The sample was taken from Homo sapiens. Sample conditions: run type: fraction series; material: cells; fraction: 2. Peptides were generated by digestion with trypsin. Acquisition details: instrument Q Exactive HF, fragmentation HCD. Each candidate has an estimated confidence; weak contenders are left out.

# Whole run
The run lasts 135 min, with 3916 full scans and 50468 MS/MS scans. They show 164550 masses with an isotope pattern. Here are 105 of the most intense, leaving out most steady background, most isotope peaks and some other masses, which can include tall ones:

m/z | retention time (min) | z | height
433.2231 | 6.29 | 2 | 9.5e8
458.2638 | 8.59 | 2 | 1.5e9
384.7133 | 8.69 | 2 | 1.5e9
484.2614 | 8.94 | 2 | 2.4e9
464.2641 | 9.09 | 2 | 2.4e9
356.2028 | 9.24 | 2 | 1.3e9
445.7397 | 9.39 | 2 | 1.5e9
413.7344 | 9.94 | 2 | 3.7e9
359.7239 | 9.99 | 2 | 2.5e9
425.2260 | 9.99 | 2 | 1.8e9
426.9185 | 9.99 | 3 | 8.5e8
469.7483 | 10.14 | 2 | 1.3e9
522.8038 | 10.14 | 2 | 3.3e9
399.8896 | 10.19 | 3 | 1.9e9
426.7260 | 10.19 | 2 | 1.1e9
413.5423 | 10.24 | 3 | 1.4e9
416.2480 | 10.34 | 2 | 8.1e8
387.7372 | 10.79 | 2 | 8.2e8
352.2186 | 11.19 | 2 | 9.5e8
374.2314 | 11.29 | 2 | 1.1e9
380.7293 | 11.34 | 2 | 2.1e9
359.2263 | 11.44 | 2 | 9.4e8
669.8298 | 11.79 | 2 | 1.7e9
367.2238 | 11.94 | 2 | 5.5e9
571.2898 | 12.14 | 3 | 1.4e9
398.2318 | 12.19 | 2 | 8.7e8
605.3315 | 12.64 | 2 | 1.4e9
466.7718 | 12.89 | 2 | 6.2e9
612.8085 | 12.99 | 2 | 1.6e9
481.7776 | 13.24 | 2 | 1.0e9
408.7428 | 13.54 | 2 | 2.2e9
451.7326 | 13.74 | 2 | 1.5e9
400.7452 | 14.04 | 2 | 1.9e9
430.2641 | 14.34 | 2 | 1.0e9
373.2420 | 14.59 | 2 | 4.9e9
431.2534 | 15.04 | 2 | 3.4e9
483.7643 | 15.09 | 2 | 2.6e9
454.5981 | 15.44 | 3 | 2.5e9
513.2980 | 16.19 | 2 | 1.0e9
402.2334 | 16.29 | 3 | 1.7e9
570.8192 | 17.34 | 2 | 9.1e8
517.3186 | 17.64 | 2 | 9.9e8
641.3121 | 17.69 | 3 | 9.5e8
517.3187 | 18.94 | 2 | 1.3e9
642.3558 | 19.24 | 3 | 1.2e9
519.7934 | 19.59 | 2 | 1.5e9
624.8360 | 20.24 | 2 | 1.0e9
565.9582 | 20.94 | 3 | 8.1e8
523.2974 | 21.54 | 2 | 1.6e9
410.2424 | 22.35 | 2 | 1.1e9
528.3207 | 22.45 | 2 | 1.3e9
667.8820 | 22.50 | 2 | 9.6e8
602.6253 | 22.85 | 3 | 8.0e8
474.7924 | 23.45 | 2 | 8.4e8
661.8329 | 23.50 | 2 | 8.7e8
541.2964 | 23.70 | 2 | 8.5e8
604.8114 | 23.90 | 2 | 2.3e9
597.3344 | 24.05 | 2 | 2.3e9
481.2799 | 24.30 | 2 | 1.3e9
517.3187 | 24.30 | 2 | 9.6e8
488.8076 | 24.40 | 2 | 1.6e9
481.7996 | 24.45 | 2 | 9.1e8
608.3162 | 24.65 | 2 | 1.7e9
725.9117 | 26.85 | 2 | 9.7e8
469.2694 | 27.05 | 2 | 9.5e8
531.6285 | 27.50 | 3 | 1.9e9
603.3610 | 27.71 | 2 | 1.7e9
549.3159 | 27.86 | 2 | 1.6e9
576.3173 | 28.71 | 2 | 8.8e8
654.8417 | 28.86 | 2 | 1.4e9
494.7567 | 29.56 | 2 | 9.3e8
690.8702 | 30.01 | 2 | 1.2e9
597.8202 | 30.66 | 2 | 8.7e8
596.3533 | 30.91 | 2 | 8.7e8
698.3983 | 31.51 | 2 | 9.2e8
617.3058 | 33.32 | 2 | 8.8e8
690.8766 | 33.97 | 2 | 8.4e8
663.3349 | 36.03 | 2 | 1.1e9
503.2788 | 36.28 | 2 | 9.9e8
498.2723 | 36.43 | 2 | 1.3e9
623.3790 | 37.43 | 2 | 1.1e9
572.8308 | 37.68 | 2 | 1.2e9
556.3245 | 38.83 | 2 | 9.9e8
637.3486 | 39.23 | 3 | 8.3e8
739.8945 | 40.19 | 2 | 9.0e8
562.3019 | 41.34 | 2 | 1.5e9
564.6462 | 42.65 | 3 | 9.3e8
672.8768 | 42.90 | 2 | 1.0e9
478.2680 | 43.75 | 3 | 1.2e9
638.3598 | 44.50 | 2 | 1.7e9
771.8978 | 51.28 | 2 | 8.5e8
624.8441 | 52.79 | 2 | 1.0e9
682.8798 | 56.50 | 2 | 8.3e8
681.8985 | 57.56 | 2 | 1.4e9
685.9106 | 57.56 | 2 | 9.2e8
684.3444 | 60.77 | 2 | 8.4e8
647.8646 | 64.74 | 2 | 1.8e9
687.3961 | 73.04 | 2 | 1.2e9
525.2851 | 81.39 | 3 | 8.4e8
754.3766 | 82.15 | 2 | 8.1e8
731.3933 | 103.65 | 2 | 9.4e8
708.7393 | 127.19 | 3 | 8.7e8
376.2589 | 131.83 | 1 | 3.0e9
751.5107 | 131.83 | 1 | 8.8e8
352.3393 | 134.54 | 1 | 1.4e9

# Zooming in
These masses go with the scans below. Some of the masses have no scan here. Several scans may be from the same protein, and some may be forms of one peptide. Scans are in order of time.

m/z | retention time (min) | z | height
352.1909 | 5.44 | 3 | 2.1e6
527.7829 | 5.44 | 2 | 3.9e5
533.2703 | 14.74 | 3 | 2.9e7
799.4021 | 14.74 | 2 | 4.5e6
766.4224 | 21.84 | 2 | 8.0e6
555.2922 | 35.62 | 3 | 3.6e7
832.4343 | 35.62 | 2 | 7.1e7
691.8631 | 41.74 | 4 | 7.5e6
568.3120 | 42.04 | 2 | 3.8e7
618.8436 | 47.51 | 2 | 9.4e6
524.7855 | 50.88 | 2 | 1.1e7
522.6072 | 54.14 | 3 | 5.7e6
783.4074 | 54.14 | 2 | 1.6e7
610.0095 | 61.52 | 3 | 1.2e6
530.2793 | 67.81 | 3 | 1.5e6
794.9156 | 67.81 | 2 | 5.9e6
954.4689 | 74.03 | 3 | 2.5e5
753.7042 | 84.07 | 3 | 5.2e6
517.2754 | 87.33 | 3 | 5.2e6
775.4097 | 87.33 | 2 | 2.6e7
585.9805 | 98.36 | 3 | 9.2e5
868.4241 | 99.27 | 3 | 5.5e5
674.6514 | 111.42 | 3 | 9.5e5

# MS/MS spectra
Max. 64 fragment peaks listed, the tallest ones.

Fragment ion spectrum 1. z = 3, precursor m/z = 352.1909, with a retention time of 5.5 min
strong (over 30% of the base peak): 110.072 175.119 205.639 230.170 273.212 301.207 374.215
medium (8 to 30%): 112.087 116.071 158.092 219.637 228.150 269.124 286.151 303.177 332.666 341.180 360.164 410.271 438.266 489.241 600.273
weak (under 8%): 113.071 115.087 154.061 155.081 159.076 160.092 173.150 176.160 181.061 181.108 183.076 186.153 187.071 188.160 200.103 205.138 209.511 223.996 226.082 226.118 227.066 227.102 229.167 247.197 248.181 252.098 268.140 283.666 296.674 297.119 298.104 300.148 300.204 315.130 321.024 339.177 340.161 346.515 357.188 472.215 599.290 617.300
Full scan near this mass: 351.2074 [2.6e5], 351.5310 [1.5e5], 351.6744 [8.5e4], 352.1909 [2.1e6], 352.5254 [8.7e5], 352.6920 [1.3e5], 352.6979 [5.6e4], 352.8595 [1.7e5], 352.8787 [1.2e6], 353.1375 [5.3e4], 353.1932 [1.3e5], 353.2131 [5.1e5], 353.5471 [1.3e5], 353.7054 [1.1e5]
Fragment matches: imm H 110.072, imm R-NH3 112.087, y1-NH3 158.092, internal-DA-CO 159.076, y1 175.119, internal-DA 187.071, internal-AQ 200.103, b2 2+ 219.637, whole tag 230.170, a1 273.212, b3 2+ 283.666, y2-NH3 286.151, y5-H2O 2+ 300.148, b1 301.207, y2 303.177, internal-QDA 315.130, b4-NH3 2+ 332.666, b4 2+ 341.180, p-NH3 3+ 346.515, y3-NH3 357.188, y3 374.215, a2 410.271, b2 438.266, y4-NH3 472.215, y4 489.241, y5-H2O 599.290, y5-NH3 600.273, y5 617.300
Possible peptides:
* [TMT6plex]-AHQDAQR, 0.99
Source protein: Junction plakoglobin (JUP, P14923)

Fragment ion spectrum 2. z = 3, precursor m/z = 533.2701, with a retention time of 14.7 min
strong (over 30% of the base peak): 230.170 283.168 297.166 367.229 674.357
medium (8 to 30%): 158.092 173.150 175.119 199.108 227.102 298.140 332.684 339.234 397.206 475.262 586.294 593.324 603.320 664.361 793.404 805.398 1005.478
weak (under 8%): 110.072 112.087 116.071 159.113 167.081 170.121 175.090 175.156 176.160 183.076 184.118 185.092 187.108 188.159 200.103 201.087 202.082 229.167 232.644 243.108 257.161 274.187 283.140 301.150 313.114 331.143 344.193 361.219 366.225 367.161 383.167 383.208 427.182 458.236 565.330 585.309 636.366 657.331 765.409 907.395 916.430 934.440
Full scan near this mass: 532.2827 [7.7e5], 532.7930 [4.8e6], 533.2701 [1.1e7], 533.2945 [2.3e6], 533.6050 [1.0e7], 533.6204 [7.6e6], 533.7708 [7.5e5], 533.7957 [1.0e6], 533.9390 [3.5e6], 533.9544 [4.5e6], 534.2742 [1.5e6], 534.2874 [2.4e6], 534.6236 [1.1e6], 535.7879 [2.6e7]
Fragment matches: imm H 110.072, imm R-NH3 112.087, y1-NH3 158.092, internal-SV-CO 159.113, y1 175.119, internal-EA-H2O 183.076, b1 2+ 184.118, internal-SV 187.108, internal-PE-CO 199.108, internal-AQ 200.103, internal-EA 201.087, internal-NS 202.082, internal-PE 227.102, whole tag 230.170, b2 2+ 232.644, internal-QN 243.108, y2-NH3 257.161, y2 274.187, internal-NSV-H2O 283.140, b3 2+ 297.166, internal-PEA 298.140, internal-NSV 301.150, internal-MAQ 331.143, b4 2+ 332.684, a1 339.234, y3-NH3 344.193, y3 361.219, b1 367.229, b5 2+ 397.206, internal-PEAE 427.182, y4-NH3 458.236, y4 475.262, a3 565.330, y5-H2O 585.309, y5-NH3 586.294, b3 593.324, y5 603.320, a4 636.366, y6-NH3 657.331, b4 664.361, y6 674.357, a5 765.409, b5 793.404, y7 805.398, y8-H2O 916.430, y8 934.440, y9 1005.478
Possible peptides:
* [TMT6plex]-HPEAEMAQNSVR, 0.99
Source protein: Junction plakoglobin (JUP, P14923)

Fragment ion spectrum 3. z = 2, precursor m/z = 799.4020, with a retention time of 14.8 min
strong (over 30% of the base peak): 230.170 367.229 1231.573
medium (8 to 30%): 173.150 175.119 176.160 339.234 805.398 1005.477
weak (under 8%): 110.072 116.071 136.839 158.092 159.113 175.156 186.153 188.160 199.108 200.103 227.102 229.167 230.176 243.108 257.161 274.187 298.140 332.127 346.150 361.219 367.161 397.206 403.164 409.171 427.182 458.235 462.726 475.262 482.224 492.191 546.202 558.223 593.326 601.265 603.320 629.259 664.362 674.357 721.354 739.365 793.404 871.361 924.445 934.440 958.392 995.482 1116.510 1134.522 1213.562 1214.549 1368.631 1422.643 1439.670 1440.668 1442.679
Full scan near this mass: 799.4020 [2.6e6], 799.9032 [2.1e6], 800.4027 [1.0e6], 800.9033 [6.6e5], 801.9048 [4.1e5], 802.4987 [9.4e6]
Same neutral mass as scan 2, in a different charge state and at about the same time. Shared peaks include scan 2's y2, y3, y4, y5, y6, y7, y8 and y9.
Fragment matches: imm H 110.072, y1-NH3 158.092, y1 175.119, internal-PE-CO 199.108, internal-AQ 200.103, internal-PE 227.102, whole tag 230.170, internal-QN 243.108, y2-NH3 257.161, y2 274.187, internal-PEA 298.140, internal-AEM 332.127, a1 339.234, y3 361.219, b1 367.229, internal-AEMA 403.164, internal-PEAE 427.182, y4-NH3 458.235, b6 2+ 462.726, y4 475.262, internal-PEAEM 558.223, b3 593.326, y5 603.320, internal-PEAEMA 629.259, b4 664.362, y6 674.357, b5 793.404, y7 805.398, b6 924.445, y8 934.440, b7 995.482, y9 1005.477, y10-H2O 1116.510, y10 1134.522, y11-H2O 1213.562, y11-NH3 1214.549, y11 1231.573
Possible peptides:
* [TMT6plex]-HPEAEMAQNSVR, 0.99
Source protein: Junction plakoglobin (JUP, P14923)

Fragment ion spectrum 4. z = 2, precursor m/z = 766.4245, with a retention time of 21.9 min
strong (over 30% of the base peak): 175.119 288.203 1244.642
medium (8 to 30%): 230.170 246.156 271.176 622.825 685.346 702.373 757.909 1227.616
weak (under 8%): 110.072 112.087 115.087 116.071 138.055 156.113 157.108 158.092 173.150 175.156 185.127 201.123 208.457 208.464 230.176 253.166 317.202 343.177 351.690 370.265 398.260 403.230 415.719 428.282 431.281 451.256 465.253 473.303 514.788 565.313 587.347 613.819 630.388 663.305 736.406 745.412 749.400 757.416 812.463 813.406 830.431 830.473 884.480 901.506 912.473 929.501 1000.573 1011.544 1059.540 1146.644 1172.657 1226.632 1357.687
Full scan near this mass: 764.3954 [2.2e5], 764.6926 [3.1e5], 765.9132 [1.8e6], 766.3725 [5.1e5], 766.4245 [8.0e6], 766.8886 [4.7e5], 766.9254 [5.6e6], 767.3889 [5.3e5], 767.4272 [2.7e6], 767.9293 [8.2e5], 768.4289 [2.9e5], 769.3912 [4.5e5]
Fragment matches: imm R-NH3 112.087, y1-H2O 157.108, y1-NH3 158.092, y1 175.119, internal-VT 201.123, whole tag 230.170, y2-NH3 271.176, y2 288.203, b1 317.202, y3 403.230, b5 2+ 415.719, b6 2+ 465.253, b2 473.303, b7 2+ 514.788, b8 2+ 565.313, b3 587.347, b9-H2O 2+ 613.819, b9 2+ 622.825, b4-NH3 685.346, b4 702.373, p-H2O 2+ 757.416, p-NH3 2+ 757.909, y7-H2O 812.463, b5-NH3 813.406, b5 830.431, y7 830.473, a6 901.506, b6-NH3 912.473, b6 929.501, b7-NH3 1011.544, y9 1059.540, b9-H2O 1226.632, b9-NH3 1227.616, b9 1244.642
Possible peptides:
* [TMT6plex]-SRNDQVVTDLR, 0.99
Source protein: Argininosuccinate lyase (ASL, P04424)

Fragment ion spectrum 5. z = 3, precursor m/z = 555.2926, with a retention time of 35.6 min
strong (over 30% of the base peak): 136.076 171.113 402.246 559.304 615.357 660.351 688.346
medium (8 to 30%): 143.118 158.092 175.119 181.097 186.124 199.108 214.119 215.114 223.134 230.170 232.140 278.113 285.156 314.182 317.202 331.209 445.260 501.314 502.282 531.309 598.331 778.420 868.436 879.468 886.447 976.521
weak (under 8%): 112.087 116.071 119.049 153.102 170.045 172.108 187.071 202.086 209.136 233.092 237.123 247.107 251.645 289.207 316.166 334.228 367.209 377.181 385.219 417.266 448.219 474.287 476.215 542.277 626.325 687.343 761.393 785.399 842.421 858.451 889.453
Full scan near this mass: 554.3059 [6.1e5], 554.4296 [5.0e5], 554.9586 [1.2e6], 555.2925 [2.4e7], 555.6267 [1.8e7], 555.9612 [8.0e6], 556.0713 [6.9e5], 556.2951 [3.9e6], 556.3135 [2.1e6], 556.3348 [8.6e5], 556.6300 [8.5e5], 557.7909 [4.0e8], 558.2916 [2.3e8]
Fragment matches: imm R-NH3 112.087, imm Y 136.076, internal-VA-CO 143.118, y1-NH3 158.092, internal-VA 171.113, y1 175.119, internal-PT-H2O 181.097, internal-NV-CO 186.124, internal-GE 187.071, internal-PT 199.108, internal-NV 214.119, y2-NH3 215.114, whole tag 230.170, y2 232.140, internal-YN 278.113, internal-NVA 285.156, a1 289.207, y3-NH3 314.182, b1 317.202, y3 331.209, internal-YNV 377.181, y4-NH3 385.219, y4 402.246, a2 417.266, b2 445.260, internal-YNVA 448.219, a3 474.287, internal-PTYN 476.215, y5 501.314, b3 502.282, a4 531.309, b4-NH3 542.277, b4 559.304, y6-NH3 598.331, y6 615.357, a5 660.351, b5 688.346, y7-NH3 761.393, y7 778.420, b6 785.399, a7 858.451, b7-H2O 868.436, y8 879.468, b7 886.447, y9 976.521
Possible peptides:
* [TMT6plex]-SQGGEPTYNVAVGR, 0.99
Source protein: Profilin-2 (PFN2, P35080)

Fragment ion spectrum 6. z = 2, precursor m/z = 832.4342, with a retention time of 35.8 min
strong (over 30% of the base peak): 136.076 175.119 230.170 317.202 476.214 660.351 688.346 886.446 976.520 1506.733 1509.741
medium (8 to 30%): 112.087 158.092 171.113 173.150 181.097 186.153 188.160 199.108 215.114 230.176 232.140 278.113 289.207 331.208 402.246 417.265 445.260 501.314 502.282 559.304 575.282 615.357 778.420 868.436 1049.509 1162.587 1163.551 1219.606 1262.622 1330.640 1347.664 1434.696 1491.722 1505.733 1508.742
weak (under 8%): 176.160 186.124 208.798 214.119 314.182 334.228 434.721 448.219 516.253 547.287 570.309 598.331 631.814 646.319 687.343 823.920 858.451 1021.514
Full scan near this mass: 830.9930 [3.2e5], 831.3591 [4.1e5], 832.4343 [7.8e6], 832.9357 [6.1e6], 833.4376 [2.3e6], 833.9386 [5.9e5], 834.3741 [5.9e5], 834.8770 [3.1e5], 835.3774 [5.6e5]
Same neutral mass as scan 5, at another charge and at about the same time. Recurring here: that scan's y1, y2, y3, y4, y5, y6, y7 and y9.
Fragment matches: imm R-NH3 112.087, imm Y 136.076, y1-NH3 158.092, internal-VA 171.113, y1 175.119, internal-PT-H2O 181.097, internal-NV-CO 186.124, internal-PT 199.108, internal-NV 214.119, y2-NH3 215.114, whole tag 230.170, y2 232.140, internal-YN 278.113, a1 289.207, y3-NH3 314.182, b1 317.202, y3 331.208, y4 402.246, a2 417.265, b2 445.260, internal-YNVA 448.219, internal-PTYN 476.214, y5 501.314, b3 502.282, b4 559.304, internal-PTYNV 575.282, y6-NH3 598.331, y6 615.357, internal-PTYNVA 646.319, a5 660.351, b5 688.346, y7 778.420, p-NH3 2+ 823.920, a7 858.451, b7-H2O 868.436, b7 886.446, y9 976.520, a8 1021.514, b8 1049.509, y11 1162.587, b9 1163.551, y12 1219.606, b10 1262.622, y13-NH3 1330.640, y13 1347.664
Possible peptides:
* [TMT6plex]-SQGGEPTYNVAVGR, 0.99
Source protein: Profilin-2 (PFN2, P35080)

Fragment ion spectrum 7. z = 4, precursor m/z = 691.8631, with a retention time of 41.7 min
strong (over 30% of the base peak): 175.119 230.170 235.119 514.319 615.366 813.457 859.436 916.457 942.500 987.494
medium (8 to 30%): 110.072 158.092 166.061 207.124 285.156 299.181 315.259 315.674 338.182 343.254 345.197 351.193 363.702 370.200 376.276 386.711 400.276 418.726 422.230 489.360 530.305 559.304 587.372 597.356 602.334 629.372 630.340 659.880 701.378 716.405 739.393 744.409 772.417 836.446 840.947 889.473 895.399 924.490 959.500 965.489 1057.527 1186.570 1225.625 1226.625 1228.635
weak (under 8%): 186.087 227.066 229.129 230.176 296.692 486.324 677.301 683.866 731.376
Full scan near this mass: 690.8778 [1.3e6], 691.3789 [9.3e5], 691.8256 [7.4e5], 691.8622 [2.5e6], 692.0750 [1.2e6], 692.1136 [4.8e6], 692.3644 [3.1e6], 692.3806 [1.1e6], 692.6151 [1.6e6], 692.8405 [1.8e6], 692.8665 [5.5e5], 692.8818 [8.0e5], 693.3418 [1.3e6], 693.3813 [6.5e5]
Fragment matches: imm H 110.072, y1-NH3 158.092, y1 175.119, internal-GQ 186.087, internal-PH-CO 207.124, y2-NH3 229.129, whole tag 230.170, internal-PH 235.119, internal-VGQ 285.156, a1 315.259, b1 343.254, b2 400.276, a3 486.324, b3 514.319, y5 530.305, a4 587.372, b4-H2O 597.356, internal-K[TMT6plex]ED 602.334, b4 615.366, y6 629.372, y7 716.405, internal-K[TMT6plex]EDE 731.376, internal-HK[TMT6plex]ED 739.393, b5 744.409, y12 2+ 772.417, y8 813.457, internal-PHK[TMT6plex]ED 836.446, y13 2+ 840.947, b6 859.436, y14 2+ 889.473, b7 916.457, y9-H2O 924.490, y9 942.500, a8 959.500, internal-PHK[TMT6plex]EDE 965.489, b8 987.494, y10 1057.527, y11 1186.570
Possible peptides:
* [TMT6plex]-IGNTEDGAPHK[TMT6plex]EDEPSVGQVAR, 0.99
Source protein: (E3-independent) E2 ubiquitin-conjugating enzyme (UBE2O, Q9C0C9)

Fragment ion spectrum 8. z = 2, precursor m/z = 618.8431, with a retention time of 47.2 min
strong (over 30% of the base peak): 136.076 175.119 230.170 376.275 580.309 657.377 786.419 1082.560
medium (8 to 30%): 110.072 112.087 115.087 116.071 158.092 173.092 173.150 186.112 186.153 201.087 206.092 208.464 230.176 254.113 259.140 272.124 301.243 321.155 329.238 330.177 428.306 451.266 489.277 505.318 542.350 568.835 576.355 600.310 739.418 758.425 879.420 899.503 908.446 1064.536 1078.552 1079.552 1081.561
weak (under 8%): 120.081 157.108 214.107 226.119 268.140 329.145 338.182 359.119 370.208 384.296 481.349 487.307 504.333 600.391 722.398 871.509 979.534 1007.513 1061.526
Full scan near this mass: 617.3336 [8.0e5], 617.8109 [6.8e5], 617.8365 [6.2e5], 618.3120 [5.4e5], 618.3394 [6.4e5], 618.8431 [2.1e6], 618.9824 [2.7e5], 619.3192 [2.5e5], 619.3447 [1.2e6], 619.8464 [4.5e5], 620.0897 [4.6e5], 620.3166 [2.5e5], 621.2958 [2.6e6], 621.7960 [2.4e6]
Fragment matches: imm R-NH3 112.087, imm Y 136.076, y1-H2O 157.108, y1-NH3 158.092, y1 175.119, whole tag 230.170, a1 301.243, y2-NH3 321.155, internal-VND 329.145, b1 329.238, y2 338.182, internal-NDE 359.119, b2 428.306, y3 451.266, b3 542.350, y4 580.309, b4 657.377, a5 758.425, b5 786.419, a6 871.509, b6 899.503, y7 908.446
Possible peptides:
* [TMT6plex]-VVNDELYR, 0.99
Source protein: Type II inositol 1,4,5-trisphosphate 5-phosphatase (INPP5B, P32019)

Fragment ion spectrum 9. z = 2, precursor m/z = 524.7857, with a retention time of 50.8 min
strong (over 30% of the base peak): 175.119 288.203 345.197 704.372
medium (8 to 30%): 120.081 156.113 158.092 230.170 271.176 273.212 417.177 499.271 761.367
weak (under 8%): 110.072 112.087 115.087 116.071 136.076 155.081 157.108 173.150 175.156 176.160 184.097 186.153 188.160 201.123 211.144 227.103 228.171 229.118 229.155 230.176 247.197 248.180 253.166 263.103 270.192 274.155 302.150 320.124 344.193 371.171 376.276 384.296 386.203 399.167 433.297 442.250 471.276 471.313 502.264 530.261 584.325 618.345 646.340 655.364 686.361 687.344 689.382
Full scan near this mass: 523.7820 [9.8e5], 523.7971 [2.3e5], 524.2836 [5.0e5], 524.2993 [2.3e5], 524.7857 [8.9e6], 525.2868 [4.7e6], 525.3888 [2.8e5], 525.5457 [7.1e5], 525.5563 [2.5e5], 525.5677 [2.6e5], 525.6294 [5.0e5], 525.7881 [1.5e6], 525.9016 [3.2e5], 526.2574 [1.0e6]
Fragment matches: imm R-NH3 112.087, imm F 120.081, internal-PG 155.081, y1-H2O 157.108, y1-NH3 158.092, y1 175.119, internal-DL-CO 201.123, internal-DL 229.118, whole tag 230.170, internal-FD 263.103, y2-H2O 270.192, y2-NH3 271.176, y2 288.203, internal-PGF 302.150, internal-GFD 320.124, b1 345.197, y3-NH3 386.203, internal-PGFD 417.177, b2 442.250, a3 471.276, b3 499.271, internal-PGFDL 530.261, a4 618.345, b4 646.340, y6-H2O 686.361, y6-NH3 687.344, y6 704.372, b5 761.367
Possible peptides:
* [TMT6plex]-DPGFDLR, 0.99
Source protein: Ester hydrolase C11orf54 (C11orf54, Q9H0W9)

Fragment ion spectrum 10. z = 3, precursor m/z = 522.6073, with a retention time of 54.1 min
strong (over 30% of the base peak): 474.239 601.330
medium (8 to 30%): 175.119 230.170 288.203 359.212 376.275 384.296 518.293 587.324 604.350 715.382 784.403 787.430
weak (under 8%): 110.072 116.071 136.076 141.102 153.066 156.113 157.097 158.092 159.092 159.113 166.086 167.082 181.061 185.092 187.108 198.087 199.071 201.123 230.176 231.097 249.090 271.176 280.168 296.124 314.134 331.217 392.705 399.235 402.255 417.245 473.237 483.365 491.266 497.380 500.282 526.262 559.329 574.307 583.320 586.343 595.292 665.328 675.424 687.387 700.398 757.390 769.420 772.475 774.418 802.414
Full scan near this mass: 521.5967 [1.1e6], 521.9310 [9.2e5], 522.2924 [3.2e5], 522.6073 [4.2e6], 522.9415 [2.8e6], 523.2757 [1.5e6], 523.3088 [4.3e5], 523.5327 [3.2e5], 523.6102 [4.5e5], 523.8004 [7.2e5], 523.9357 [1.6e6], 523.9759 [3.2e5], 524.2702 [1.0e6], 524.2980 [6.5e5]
Fragment matches: y1-NH3 158.092, internal-SV-CO 159.113, y1 175.119, internal-SV 187.108, whole tag 230.170, internal-TE 231.097, internal-M[Oxidation]T 249.090, y2-NH3 271.176, y2 288.203, a1 331.217, b1 359.212, y3-H2O 399.235, y3 417.245, b2 474.239, y4-H2O 500.282, y4 518.293, a3 559.329, b3 587.324, y10-H2O 2+ 595.292, y5-CH4SO 601.330, y5 665.328, a4 687.387, y6-CH4SO 700.398, b4 715.382, a5 774.418, b5-H2O 784.403, y7-CH4SO 787.430, b5 802.414
Possible peptides:
* [TMT6plex]-EDIQSVM[Oxidation]TEIR, 0.99
Source protein: Coatomer subunit beta (COPB1, P53618)

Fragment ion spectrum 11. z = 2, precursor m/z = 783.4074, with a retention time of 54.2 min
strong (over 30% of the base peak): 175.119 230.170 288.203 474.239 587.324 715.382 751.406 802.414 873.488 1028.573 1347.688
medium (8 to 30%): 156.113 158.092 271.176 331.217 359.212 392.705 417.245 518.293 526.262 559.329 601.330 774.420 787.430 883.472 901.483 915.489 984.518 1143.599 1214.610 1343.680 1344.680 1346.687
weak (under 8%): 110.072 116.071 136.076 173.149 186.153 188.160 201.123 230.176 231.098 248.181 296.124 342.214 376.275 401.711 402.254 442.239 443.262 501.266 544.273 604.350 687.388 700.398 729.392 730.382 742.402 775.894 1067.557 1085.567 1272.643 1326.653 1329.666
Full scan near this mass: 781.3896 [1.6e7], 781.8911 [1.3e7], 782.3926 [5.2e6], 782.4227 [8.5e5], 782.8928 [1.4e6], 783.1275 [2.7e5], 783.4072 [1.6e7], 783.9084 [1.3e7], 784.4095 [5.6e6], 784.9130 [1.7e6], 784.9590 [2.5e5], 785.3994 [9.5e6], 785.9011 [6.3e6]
Same neutral mass as scan 10, at another charge and at about the same time. Recurring here: scan 10's b2, b3, b4, b5, y1, y2, y3 and y4.
Fragment matches: y1-NH3 158.092, y1 175.119, whole tag 230.170, internal-TE 231.098, y2-NH3 271.176, y2 288.203, a1 331.217, b1 359.212, y3 417.245, b2 474.239, y4-NH3 501.266, y4 518.293, a3 559.329, b3 587.324, y5-CH4SO 601.330, a4 687.388, y6-CH4SO 700.398, b4 715.382, p-CH4SO 2+ 751.406, a5 774.420, y7-CH4SO 787.430, b5 802.414, a6 873.488, b6-H2O 883.472, b6 901.483, y8-CH4SO 915.489, b7-CH4SO 984.518, y9-CH4SO 1028.573, b8-CH4SO 1085.567, y10-CH4SO 1143.599, b9-CH4SO 1214.610
Possible peptides:
* [TMT6plex]-EDIQSVM[Oxidation]TEIR, 0.99
Source protein: Coatomer subunit beta (COPB1, P53618)

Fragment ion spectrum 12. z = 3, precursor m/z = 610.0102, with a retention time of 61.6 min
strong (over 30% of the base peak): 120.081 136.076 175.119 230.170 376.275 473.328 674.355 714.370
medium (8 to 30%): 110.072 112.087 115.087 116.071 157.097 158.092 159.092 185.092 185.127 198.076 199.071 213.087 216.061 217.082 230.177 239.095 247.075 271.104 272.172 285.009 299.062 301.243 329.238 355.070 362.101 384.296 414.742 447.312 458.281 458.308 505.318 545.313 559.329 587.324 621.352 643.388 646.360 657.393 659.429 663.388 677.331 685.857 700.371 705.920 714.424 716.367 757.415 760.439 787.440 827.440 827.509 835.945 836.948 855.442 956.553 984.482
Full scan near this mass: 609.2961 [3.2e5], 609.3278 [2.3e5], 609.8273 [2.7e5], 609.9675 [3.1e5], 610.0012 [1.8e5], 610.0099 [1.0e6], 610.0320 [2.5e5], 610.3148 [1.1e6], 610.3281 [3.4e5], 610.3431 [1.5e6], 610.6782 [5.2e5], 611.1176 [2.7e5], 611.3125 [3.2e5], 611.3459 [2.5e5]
Fragment matches: imm R-NH3 112.087, y1-NH3 158.092, y1 175.119, whole tag 230.170, a1 301.243, b1 329.238, b2 458.281, y4 458.308, a3 559.329, b3 587.324, y11 2+ 621.352, y6 643.388, b10 2+ 685.857, b11 2+ 714.370, y7 714.424, b4 716.367, y8 827.509, b5-NH3 855.442, y9 956.553, b6-NH3 984.482
Possible peptides:
* [TMT6plex]-VEEERELAGQGLLR, 0.99
Source protein: Pleckstrin homology-like domain family B member 1 (PHLDB1, Q86UU1)

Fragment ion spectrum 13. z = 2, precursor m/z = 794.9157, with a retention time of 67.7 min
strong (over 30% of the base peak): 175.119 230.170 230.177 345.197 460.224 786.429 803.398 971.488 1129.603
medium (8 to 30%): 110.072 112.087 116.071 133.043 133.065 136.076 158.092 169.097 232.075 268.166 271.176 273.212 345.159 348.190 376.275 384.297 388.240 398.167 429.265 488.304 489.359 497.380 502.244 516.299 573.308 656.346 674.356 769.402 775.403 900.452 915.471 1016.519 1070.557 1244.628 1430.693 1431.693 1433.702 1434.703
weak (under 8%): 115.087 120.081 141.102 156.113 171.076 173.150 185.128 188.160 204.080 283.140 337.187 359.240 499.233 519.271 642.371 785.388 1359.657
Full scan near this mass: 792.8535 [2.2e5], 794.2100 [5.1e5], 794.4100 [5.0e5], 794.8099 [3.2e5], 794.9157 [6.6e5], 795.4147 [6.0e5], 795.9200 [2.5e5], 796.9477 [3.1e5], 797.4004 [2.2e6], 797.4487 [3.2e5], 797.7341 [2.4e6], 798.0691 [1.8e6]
Fragment matches: imm R-NH3 112.087, imm C(cam) 133.043, internal-PA-CO 141.102, y1-NH3 158.092, internal-PA 169.097, y1 175.119, internal-AL 185.128, internal-C[Carbamidomethyl]A-CO 204.080, whole tag 230.170, internal-C[Carbamidomethyl]A 232.075, internal-PAV 268.166, y2-NH3 271.176, internal-C[Carbamidomethyl]AL 345.159, b1 345.197, y3 359.240, b2 460.224, internal-PAVC[Carbamidomethyl]A 499.233, y4-NH3 502.244, y4 519.271, b3 573.308, b4-H2O 656.346, b4 674.356, y7-NH3 769.402, a5 775.403, b5-H2O 785.388, y7 786.429, b5 803.398, b6 900.452, y8 915.471, b7 971.488, y9 1016.519, b8 1070.557, y10 1129.603, y11 1244.628
Possible peptides:
* [TMT6plex]-DDITEPAVC[Carbamidomethyl]ALR, 0.99
Source protein: Junction plakoglobin (JUP, P14923)

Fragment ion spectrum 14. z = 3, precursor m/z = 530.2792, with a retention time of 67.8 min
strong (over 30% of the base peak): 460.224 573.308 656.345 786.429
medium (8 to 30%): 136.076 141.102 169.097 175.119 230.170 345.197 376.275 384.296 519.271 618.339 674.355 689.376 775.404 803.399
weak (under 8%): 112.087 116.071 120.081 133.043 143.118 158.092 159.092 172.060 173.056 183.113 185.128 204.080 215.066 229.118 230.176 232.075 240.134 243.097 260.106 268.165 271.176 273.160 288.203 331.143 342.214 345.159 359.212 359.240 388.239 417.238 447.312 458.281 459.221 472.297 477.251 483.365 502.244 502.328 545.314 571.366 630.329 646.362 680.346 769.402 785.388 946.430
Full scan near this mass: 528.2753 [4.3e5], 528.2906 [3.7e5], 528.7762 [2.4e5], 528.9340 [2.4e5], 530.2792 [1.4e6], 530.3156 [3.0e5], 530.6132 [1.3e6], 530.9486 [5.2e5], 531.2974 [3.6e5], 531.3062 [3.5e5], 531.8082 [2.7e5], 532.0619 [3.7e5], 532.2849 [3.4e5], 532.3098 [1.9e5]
Same neutral mass as scan 13, in a different charge state and at about the same time. The peaks in common include scan 13's b2, b3, b4, b5, y1, y3, y4 and y7.
Fragment matches: imm R-NH3 112.087, imm C(cam) 133.043, internal-PA-CO 141.102, y1-NH3 158.092, internal-PA 169.097, y1 175.119, internal-AL 185.128, internal-C[Carbamidomethyl]A-CO 204.080, internal-DI 229.118, whole tag 230.170, internal-C[Carbamidomethyl]A 232.075, internal-VC[Carbamidomethyl] 260.106, internal-PAV 268.165, y2-NH3 271.176, y2 288.203, internal-AVC[Carbamidomethyl] 331.143, y3-NH3 342.214, internal-C[Carbamidomethyl]AL 345.159, b1 345.197, y3 359.240, b2 460.224, y4-NH3 502.244, y4 519.271, a3 545.314, b3 573.308, y5 618.339, a4 646.362, b4-H2O 656.345, b4 674.355, y6 689.376, y7-NH3 769.402, a5 775.404, b5-H2O 785.388, y7 786.429, b5 803.399
Possible peptides:
* [TMT6plex]-DDITEPAVC[Carbamidomethyl]ALR, 0.99
Source protein: Junction plakoglobin (JUP, P14923)

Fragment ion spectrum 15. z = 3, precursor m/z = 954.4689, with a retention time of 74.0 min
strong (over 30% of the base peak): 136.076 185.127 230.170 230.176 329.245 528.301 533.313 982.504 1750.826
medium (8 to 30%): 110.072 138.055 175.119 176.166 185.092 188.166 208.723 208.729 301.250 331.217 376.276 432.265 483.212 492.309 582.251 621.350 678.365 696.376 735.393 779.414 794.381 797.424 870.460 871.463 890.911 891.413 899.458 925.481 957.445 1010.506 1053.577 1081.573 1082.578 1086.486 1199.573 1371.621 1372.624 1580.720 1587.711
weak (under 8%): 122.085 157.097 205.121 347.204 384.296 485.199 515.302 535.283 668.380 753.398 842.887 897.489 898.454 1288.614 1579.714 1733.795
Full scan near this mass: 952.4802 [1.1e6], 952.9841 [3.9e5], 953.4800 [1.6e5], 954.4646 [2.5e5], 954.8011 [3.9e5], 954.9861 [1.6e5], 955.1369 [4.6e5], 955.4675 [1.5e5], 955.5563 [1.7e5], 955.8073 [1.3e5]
Fragment matches: imm Y 136.076, y1 175.119, whole tag 230.170, b1 331.217, y3 347.204, b2 432.265, internal-PSQGD 485.199, b3-H2O 515.302, b3 533.313, y5 535.283, internal-PPSQGD 582.251, a4 668.380, b4-H2O 678.365, b4 696.376, b5-H2O 779.414, y7 794.381, b5 797.424, y16 2+ 890.911, y16 2+ M+1 891.413, a6 897.489, b6 925.481, y8 957.445, b7 982.504, a8 1053.577, b8 1081.573, y9 1086.486, y10 1199.573, y12 1371.621, y12 M+1 1372.624
Possible peptides:
* [TMT6plex]-TTTYTQGVPPSQGDLEYQMSTTAR, 0.99
Source protein: Junction plakoglobin (JUP, P14923)

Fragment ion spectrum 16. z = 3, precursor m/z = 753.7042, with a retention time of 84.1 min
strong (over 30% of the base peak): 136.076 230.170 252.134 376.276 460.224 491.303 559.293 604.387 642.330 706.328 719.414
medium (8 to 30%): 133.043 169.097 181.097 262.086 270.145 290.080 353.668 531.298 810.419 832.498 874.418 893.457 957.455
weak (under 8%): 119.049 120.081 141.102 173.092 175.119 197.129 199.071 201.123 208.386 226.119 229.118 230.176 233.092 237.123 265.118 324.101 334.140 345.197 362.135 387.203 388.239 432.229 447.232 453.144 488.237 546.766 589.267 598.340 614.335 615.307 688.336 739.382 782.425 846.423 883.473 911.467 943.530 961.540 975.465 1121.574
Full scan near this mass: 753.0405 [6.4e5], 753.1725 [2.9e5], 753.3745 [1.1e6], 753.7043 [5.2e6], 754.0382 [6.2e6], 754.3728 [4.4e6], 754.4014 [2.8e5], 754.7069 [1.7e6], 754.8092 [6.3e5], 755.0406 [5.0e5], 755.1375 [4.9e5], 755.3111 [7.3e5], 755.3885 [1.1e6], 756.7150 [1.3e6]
Fragment matches: imm C(cam) 133.043, imm Y 136.076, internal-PA-CO 141.102, internal-PA 169.097, internal-AT 173.092, internal-ID-CO 201.123, internal-ID 229.118, whole tag 230.170, internal-TY-CO 237.123, internal-PAT-H2O 252.134, internal-C[Carbamidomethyl]E-CO 262.086, internal-TY 265.118, internal-PAT 270.145, internal-C[Carbamidomethyl]E 290.080, internal-YC[Carbamidomethyl] 324.101, b1 345.197, y1 376.276, a2 432.229, internal-YC[Carbamidomethyl]E 453.144, b2 460.224, y2 491.303, a3 531.298, b3 559.293, y3 604.387, b4-CH4SO 642.330, b4 706.328, y4 719.414, b5-CH4SO 739.382, b6-CH4SO 810.419, y5 832.498, a6 846.423, b6 874.418, b7-CH4SO 911.467, y6-H2O 943.530, b7-H2O 957.455, y6 961.540, b7 975.465, y7 1121.574
Possible peptides:
* [TMT6plex]-DDVM[Oxidation]PATYC[Carbamidomethyl]EIDLDK[TMT6plex], 0.99
Source protein: Transmembrane 9 superfamily member 3 (TM9SF3, Q9HD45)

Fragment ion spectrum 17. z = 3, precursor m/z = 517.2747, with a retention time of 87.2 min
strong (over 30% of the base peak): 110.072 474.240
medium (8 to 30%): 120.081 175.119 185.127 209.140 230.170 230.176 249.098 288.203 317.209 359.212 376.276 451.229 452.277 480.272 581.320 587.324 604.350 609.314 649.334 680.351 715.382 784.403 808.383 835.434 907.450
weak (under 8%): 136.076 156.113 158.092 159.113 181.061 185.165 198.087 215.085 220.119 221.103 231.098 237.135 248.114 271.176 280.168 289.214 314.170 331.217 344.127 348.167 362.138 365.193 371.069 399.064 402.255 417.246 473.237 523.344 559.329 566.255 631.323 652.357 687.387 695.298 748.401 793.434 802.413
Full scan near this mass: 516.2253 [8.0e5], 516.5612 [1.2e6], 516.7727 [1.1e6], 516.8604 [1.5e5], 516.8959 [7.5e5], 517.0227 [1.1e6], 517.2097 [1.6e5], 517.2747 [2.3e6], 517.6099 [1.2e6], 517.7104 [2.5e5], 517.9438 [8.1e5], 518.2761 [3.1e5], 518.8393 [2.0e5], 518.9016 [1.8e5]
Relative to scan 10, the neutral mass is about 16.00 Da lighter. The peaks in common include that scan's b1, b2, b3, b4, b5, y1, y2 and y3. Shifted by that mass: scan 10's y5 to 649.334.
Fragment matches: y1-NH3 158.092, y1 175.119, whole tag 230.170, internal-TE 231.098, y2-NH3 271.176, y2 288.203, a1 331.217, internal-MTE-H2O 344.127, b1 359.212, internal-MTE 362.138, y3 417.246, b2 474.240, a3 559.329, b3 587.324, y5-H2O 631.323, y5 649.334, a4 687.387, b4 715.382, y6 748.401, b5-H2O 784.403, b5 802.413, y7 835.434
Possible peptides:
* [TMT6plex]-EDIQSVMTEIR, 0.99
Source protein: Coatomer subunit beta (COPB1, P53618)

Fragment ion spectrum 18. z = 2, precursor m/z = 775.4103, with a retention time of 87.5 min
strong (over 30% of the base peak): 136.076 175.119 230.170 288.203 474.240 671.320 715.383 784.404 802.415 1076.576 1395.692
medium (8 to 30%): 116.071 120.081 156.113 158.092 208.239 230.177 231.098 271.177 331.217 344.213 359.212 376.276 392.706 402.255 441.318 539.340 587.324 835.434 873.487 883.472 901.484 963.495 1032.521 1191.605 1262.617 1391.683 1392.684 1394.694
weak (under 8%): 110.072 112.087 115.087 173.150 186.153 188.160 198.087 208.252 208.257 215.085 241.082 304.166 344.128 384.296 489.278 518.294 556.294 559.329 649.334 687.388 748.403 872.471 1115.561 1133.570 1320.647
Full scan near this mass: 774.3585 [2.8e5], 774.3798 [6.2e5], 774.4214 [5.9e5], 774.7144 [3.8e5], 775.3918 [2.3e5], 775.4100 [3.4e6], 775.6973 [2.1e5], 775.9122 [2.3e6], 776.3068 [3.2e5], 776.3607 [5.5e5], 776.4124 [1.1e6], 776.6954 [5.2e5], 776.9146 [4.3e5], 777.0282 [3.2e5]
The same neutral mass as scan 17, in a different charge state and at about the same time. Recurring here: scan 17's b3, b4, b5, y1, y2, y5, y6 and y7.
Fragment matches: imm R-NH3 112.087, y1-NH3 158.092, y1 175.119, whole tag 230.170, internal-TE 231.098, y2-NH3 271.177, y2 288.203, a1 331.217, b1 359.212, b2 474.240, y4 518.294, a3 559.329, b3 587.324, y5 649.334, a4 687.388, b4 715.383, y6 748.403, b5-H2O 784.404, b5 802.415, y7 835.434, a6 873.487, b6-H2O 883.472, b6 901.484, y8 963.495, b7 1032.521, y9 1076.576, b8-H2O 1115.561, b8 1133.570, y10 1191.605, b9 1262.617
Possible peptides:
* [TMT6plex]-EDIQSVMTEIR, 0.99
Source protein: Coatomer subunit beta (COPB1, P53618)

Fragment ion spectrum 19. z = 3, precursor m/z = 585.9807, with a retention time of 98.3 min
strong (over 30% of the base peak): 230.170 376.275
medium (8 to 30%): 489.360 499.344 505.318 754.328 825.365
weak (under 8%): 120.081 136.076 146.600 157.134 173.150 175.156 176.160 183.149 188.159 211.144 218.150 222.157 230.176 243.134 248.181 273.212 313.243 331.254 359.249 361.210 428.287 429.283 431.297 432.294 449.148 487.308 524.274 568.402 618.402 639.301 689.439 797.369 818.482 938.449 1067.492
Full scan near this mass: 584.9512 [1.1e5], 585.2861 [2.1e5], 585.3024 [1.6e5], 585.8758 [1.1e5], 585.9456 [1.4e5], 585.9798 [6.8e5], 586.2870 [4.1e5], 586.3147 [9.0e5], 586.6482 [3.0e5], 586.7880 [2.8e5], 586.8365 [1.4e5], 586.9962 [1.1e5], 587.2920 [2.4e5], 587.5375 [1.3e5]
Fragment matches: imm Y 136.076, whole tag 230.170, internal-IE 243.134, y1-NH3 359.249, b1 361.210, y1 376.275, y2-H2O 487.308, y2 505.318, b2 524.274, y3 618.402, b3 639.301, y4 689.439, b4 754.328, a5 797.369, y5 818.482, b5 825.365, b6 938.449, b7 1067.492
Possible peptides:
* [TMT6plex]-MYDDAIEAIEK[TMT6plex], 0.99
Source protein: Mannosyl-oligosaccharide 1,2-alpha-mannosidase IB (MAN1A2, O60476)

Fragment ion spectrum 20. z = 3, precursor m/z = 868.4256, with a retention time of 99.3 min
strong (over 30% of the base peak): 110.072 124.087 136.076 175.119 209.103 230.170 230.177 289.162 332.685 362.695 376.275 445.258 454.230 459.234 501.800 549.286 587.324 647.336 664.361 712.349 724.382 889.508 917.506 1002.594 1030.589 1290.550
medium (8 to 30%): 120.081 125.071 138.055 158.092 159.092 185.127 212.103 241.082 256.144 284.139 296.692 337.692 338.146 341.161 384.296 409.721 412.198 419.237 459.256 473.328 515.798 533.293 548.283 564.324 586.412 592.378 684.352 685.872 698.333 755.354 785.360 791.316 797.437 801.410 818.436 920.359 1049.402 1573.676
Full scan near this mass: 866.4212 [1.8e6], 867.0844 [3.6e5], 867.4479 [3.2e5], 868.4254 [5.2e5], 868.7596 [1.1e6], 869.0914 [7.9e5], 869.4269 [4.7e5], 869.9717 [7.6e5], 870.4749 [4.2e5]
Fragment matches: imm Y 136.076, y1-NH3 158.092, imm W 159.092, y1 175.119, whole tag 230.170, y3 289.162, b3 2+ 332.685, internal-PWG 341.161, b5 2+ 409.721, internal-PWGA 412.198, b6 2+ 459.256, b7 2+ 515.798, b8 2+ 564.324, b3-NH3 647.336, b3 664.361, b10 2+ 685.872, y7 791.316, b5-NH3 801.410, b5 818.436, a6 889.508, b6 917.506, y8 920.359, a7 1002.594, b7 1030.589, y9 1049.402, y12 1290.550, y14 1573.676
Possible peptides:
* [TMT6plex]-YRDPGVLPWGALEEEEEDGGR, 0.99
Source protein: Voltage-gated chloride channel TMC4 (TMC4, Q7Z404)

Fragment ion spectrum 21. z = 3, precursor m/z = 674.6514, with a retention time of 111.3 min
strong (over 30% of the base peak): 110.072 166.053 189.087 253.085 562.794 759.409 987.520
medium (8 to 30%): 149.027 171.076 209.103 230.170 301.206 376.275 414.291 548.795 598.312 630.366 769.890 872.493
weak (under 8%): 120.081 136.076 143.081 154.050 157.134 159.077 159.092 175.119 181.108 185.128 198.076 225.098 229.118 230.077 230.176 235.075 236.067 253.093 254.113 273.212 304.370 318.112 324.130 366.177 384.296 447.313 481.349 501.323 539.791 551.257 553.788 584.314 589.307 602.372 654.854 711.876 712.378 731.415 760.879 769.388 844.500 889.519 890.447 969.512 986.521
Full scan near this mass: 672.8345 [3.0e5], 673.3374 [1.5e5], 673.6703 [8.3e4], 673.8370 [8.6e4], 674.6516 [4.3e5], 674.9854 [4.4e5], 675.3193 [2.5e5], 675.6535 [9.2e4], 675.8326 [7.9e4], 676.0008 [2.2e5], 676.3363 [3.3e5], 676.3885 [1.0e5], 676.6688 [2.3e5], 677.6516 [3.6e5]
Fragment matches: imm H 110.072, internal-AL-CO 157.134, y1 166.053, internal-HA-CO 181.108, internal-AL 185.128, y2-CH4SO 189.087, internal-HA 209.103, internal-DH-CO 225.098, internal-LD 229.118, internal-ND 230.077, whole tag 230.170, y2-H2O 235.075, y2 253.085, internal-DH 253.093, a1 273.212, b1 301.206, internal-DHA 324.130, internal-LDH 366.177, b2 414.291, b3 501.323, b8-H2O 2+ 553.788, b8 2+ 562.794, b9-H2O 2+ 589.307, b9 2+ 598.312, a4 602.372, b4 630.366, b10 2+ 654.854, b11 2+ 711.876, b11 2+ M+1 712.378, a5 731.415, b5 759.409, b12-NH3 2+ 760.879, b12 2+ 769.388, b12 2+ M+1 769.890, a6 844.500, b6 872.493, b7-H2O 969.512, b7 987.520
Possible peptides:
* [TMT6plex]-AISEELDHALNDMTSM[Oxidation], 0.99
Source protein: a variant or close relative of Tropomyosin alpha-1 chain (TPM1, P09493)

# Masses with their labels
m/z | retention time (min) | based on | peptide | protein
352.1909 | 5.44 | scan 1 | [TMT6plex]-AHQDAQR | JUP
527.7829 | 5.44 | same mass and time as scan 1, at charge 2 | [TMT6plex]-AHQDAQR | JUP
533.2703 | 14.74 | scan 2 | [TMT6plex]-HPEAEMAQNSVR | JUP
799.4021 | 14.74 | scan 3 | [TMT6plex]-HPEAEMAQNSVR | JUP
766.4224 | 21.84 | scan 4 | [TMT6plex]-SRNDQVVTDLR | ASL
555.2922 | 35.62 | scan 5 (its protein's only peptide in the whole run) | [TMT6plex]-SQGGEPTYNVAVGR | PFN2 (rests on one peptide)
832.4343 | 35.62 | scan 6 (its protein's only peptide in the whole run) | [TMT6plex]-SQGGEPTYNVAVGR | PFN2 (rests on one peptide)
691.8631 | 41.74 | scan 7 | [TMT6plex]-IGNTEDGAPHK[TMT6plex]EDEPSVGQVAR | UBE2O
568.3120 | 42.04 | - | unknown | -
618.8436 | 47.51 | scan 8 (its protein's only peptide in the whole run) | [TMT6plex]-VVNDELYR | INPP5B (rests on one peptide)
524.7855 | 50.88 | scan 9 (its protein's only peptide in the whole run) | [TMT6plex]-DPGFDLR | C11orf54 (rests on one peptide)
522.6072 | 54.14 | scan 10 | [TMT6plex]-EDIQSVM[Oxidation]TEIR | COPB1
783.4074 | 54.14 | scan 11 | [TMT6plex]-EDIQSVM[Oxidation]TEIR | COPB1
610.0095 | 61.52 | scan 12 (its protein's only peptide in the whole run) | [TMT6plex]-VEEERELAGQGLLR | PHLDB1 (rests on one peptide)
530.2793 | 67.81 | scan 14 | [TMT6plex]-DDITEPAVC[Carbamidomethyl]ALR | JUP
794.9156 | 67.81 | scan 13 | [TMT6plex]-DDITEPAVC[Carbamidomethyl]ALR | JUP
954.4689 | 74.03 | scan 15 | [TMT6plex]-TTTYTQGVPPSQGDLEYQMSTTAR | JUP
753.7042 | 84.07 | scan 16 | [TMT6plex]-DDVM[Oxidation]PATYC[Carbamidomethyl]EIDLDK[TMT6plex] | TM9SF3
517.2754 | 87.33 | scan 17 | [TMT6plex]-EDIQSVMTEIR | COPB1
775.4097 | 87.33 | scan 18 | [TMT6plex]-EDIQSVMTEIR | COPB1
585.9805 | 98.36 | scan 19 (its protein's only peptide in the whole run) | [TMT6plex]-MYDDAIEAIEK[TMT6plex] | MAN1A2 (rests on one peptide)
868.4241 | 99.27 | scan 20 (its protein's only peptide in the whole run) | [TMT6plex]-YRDPGVLPWGALEEEEEDGGR | TMC4 (rests on one peptide)
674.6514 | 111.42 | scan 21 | [TMT6plex]-AISEELDHALNDMTSM[Oxidation] | a variant or close relative of TPM1

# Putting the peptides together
- Scans 1, 2, 3, 13, 14 and 15: 4 peptides of Junction plakoglobin (JUP, P14923). These scans cover residues 58-81, 449-460, 466-477 and 534-540 of its 745 residues.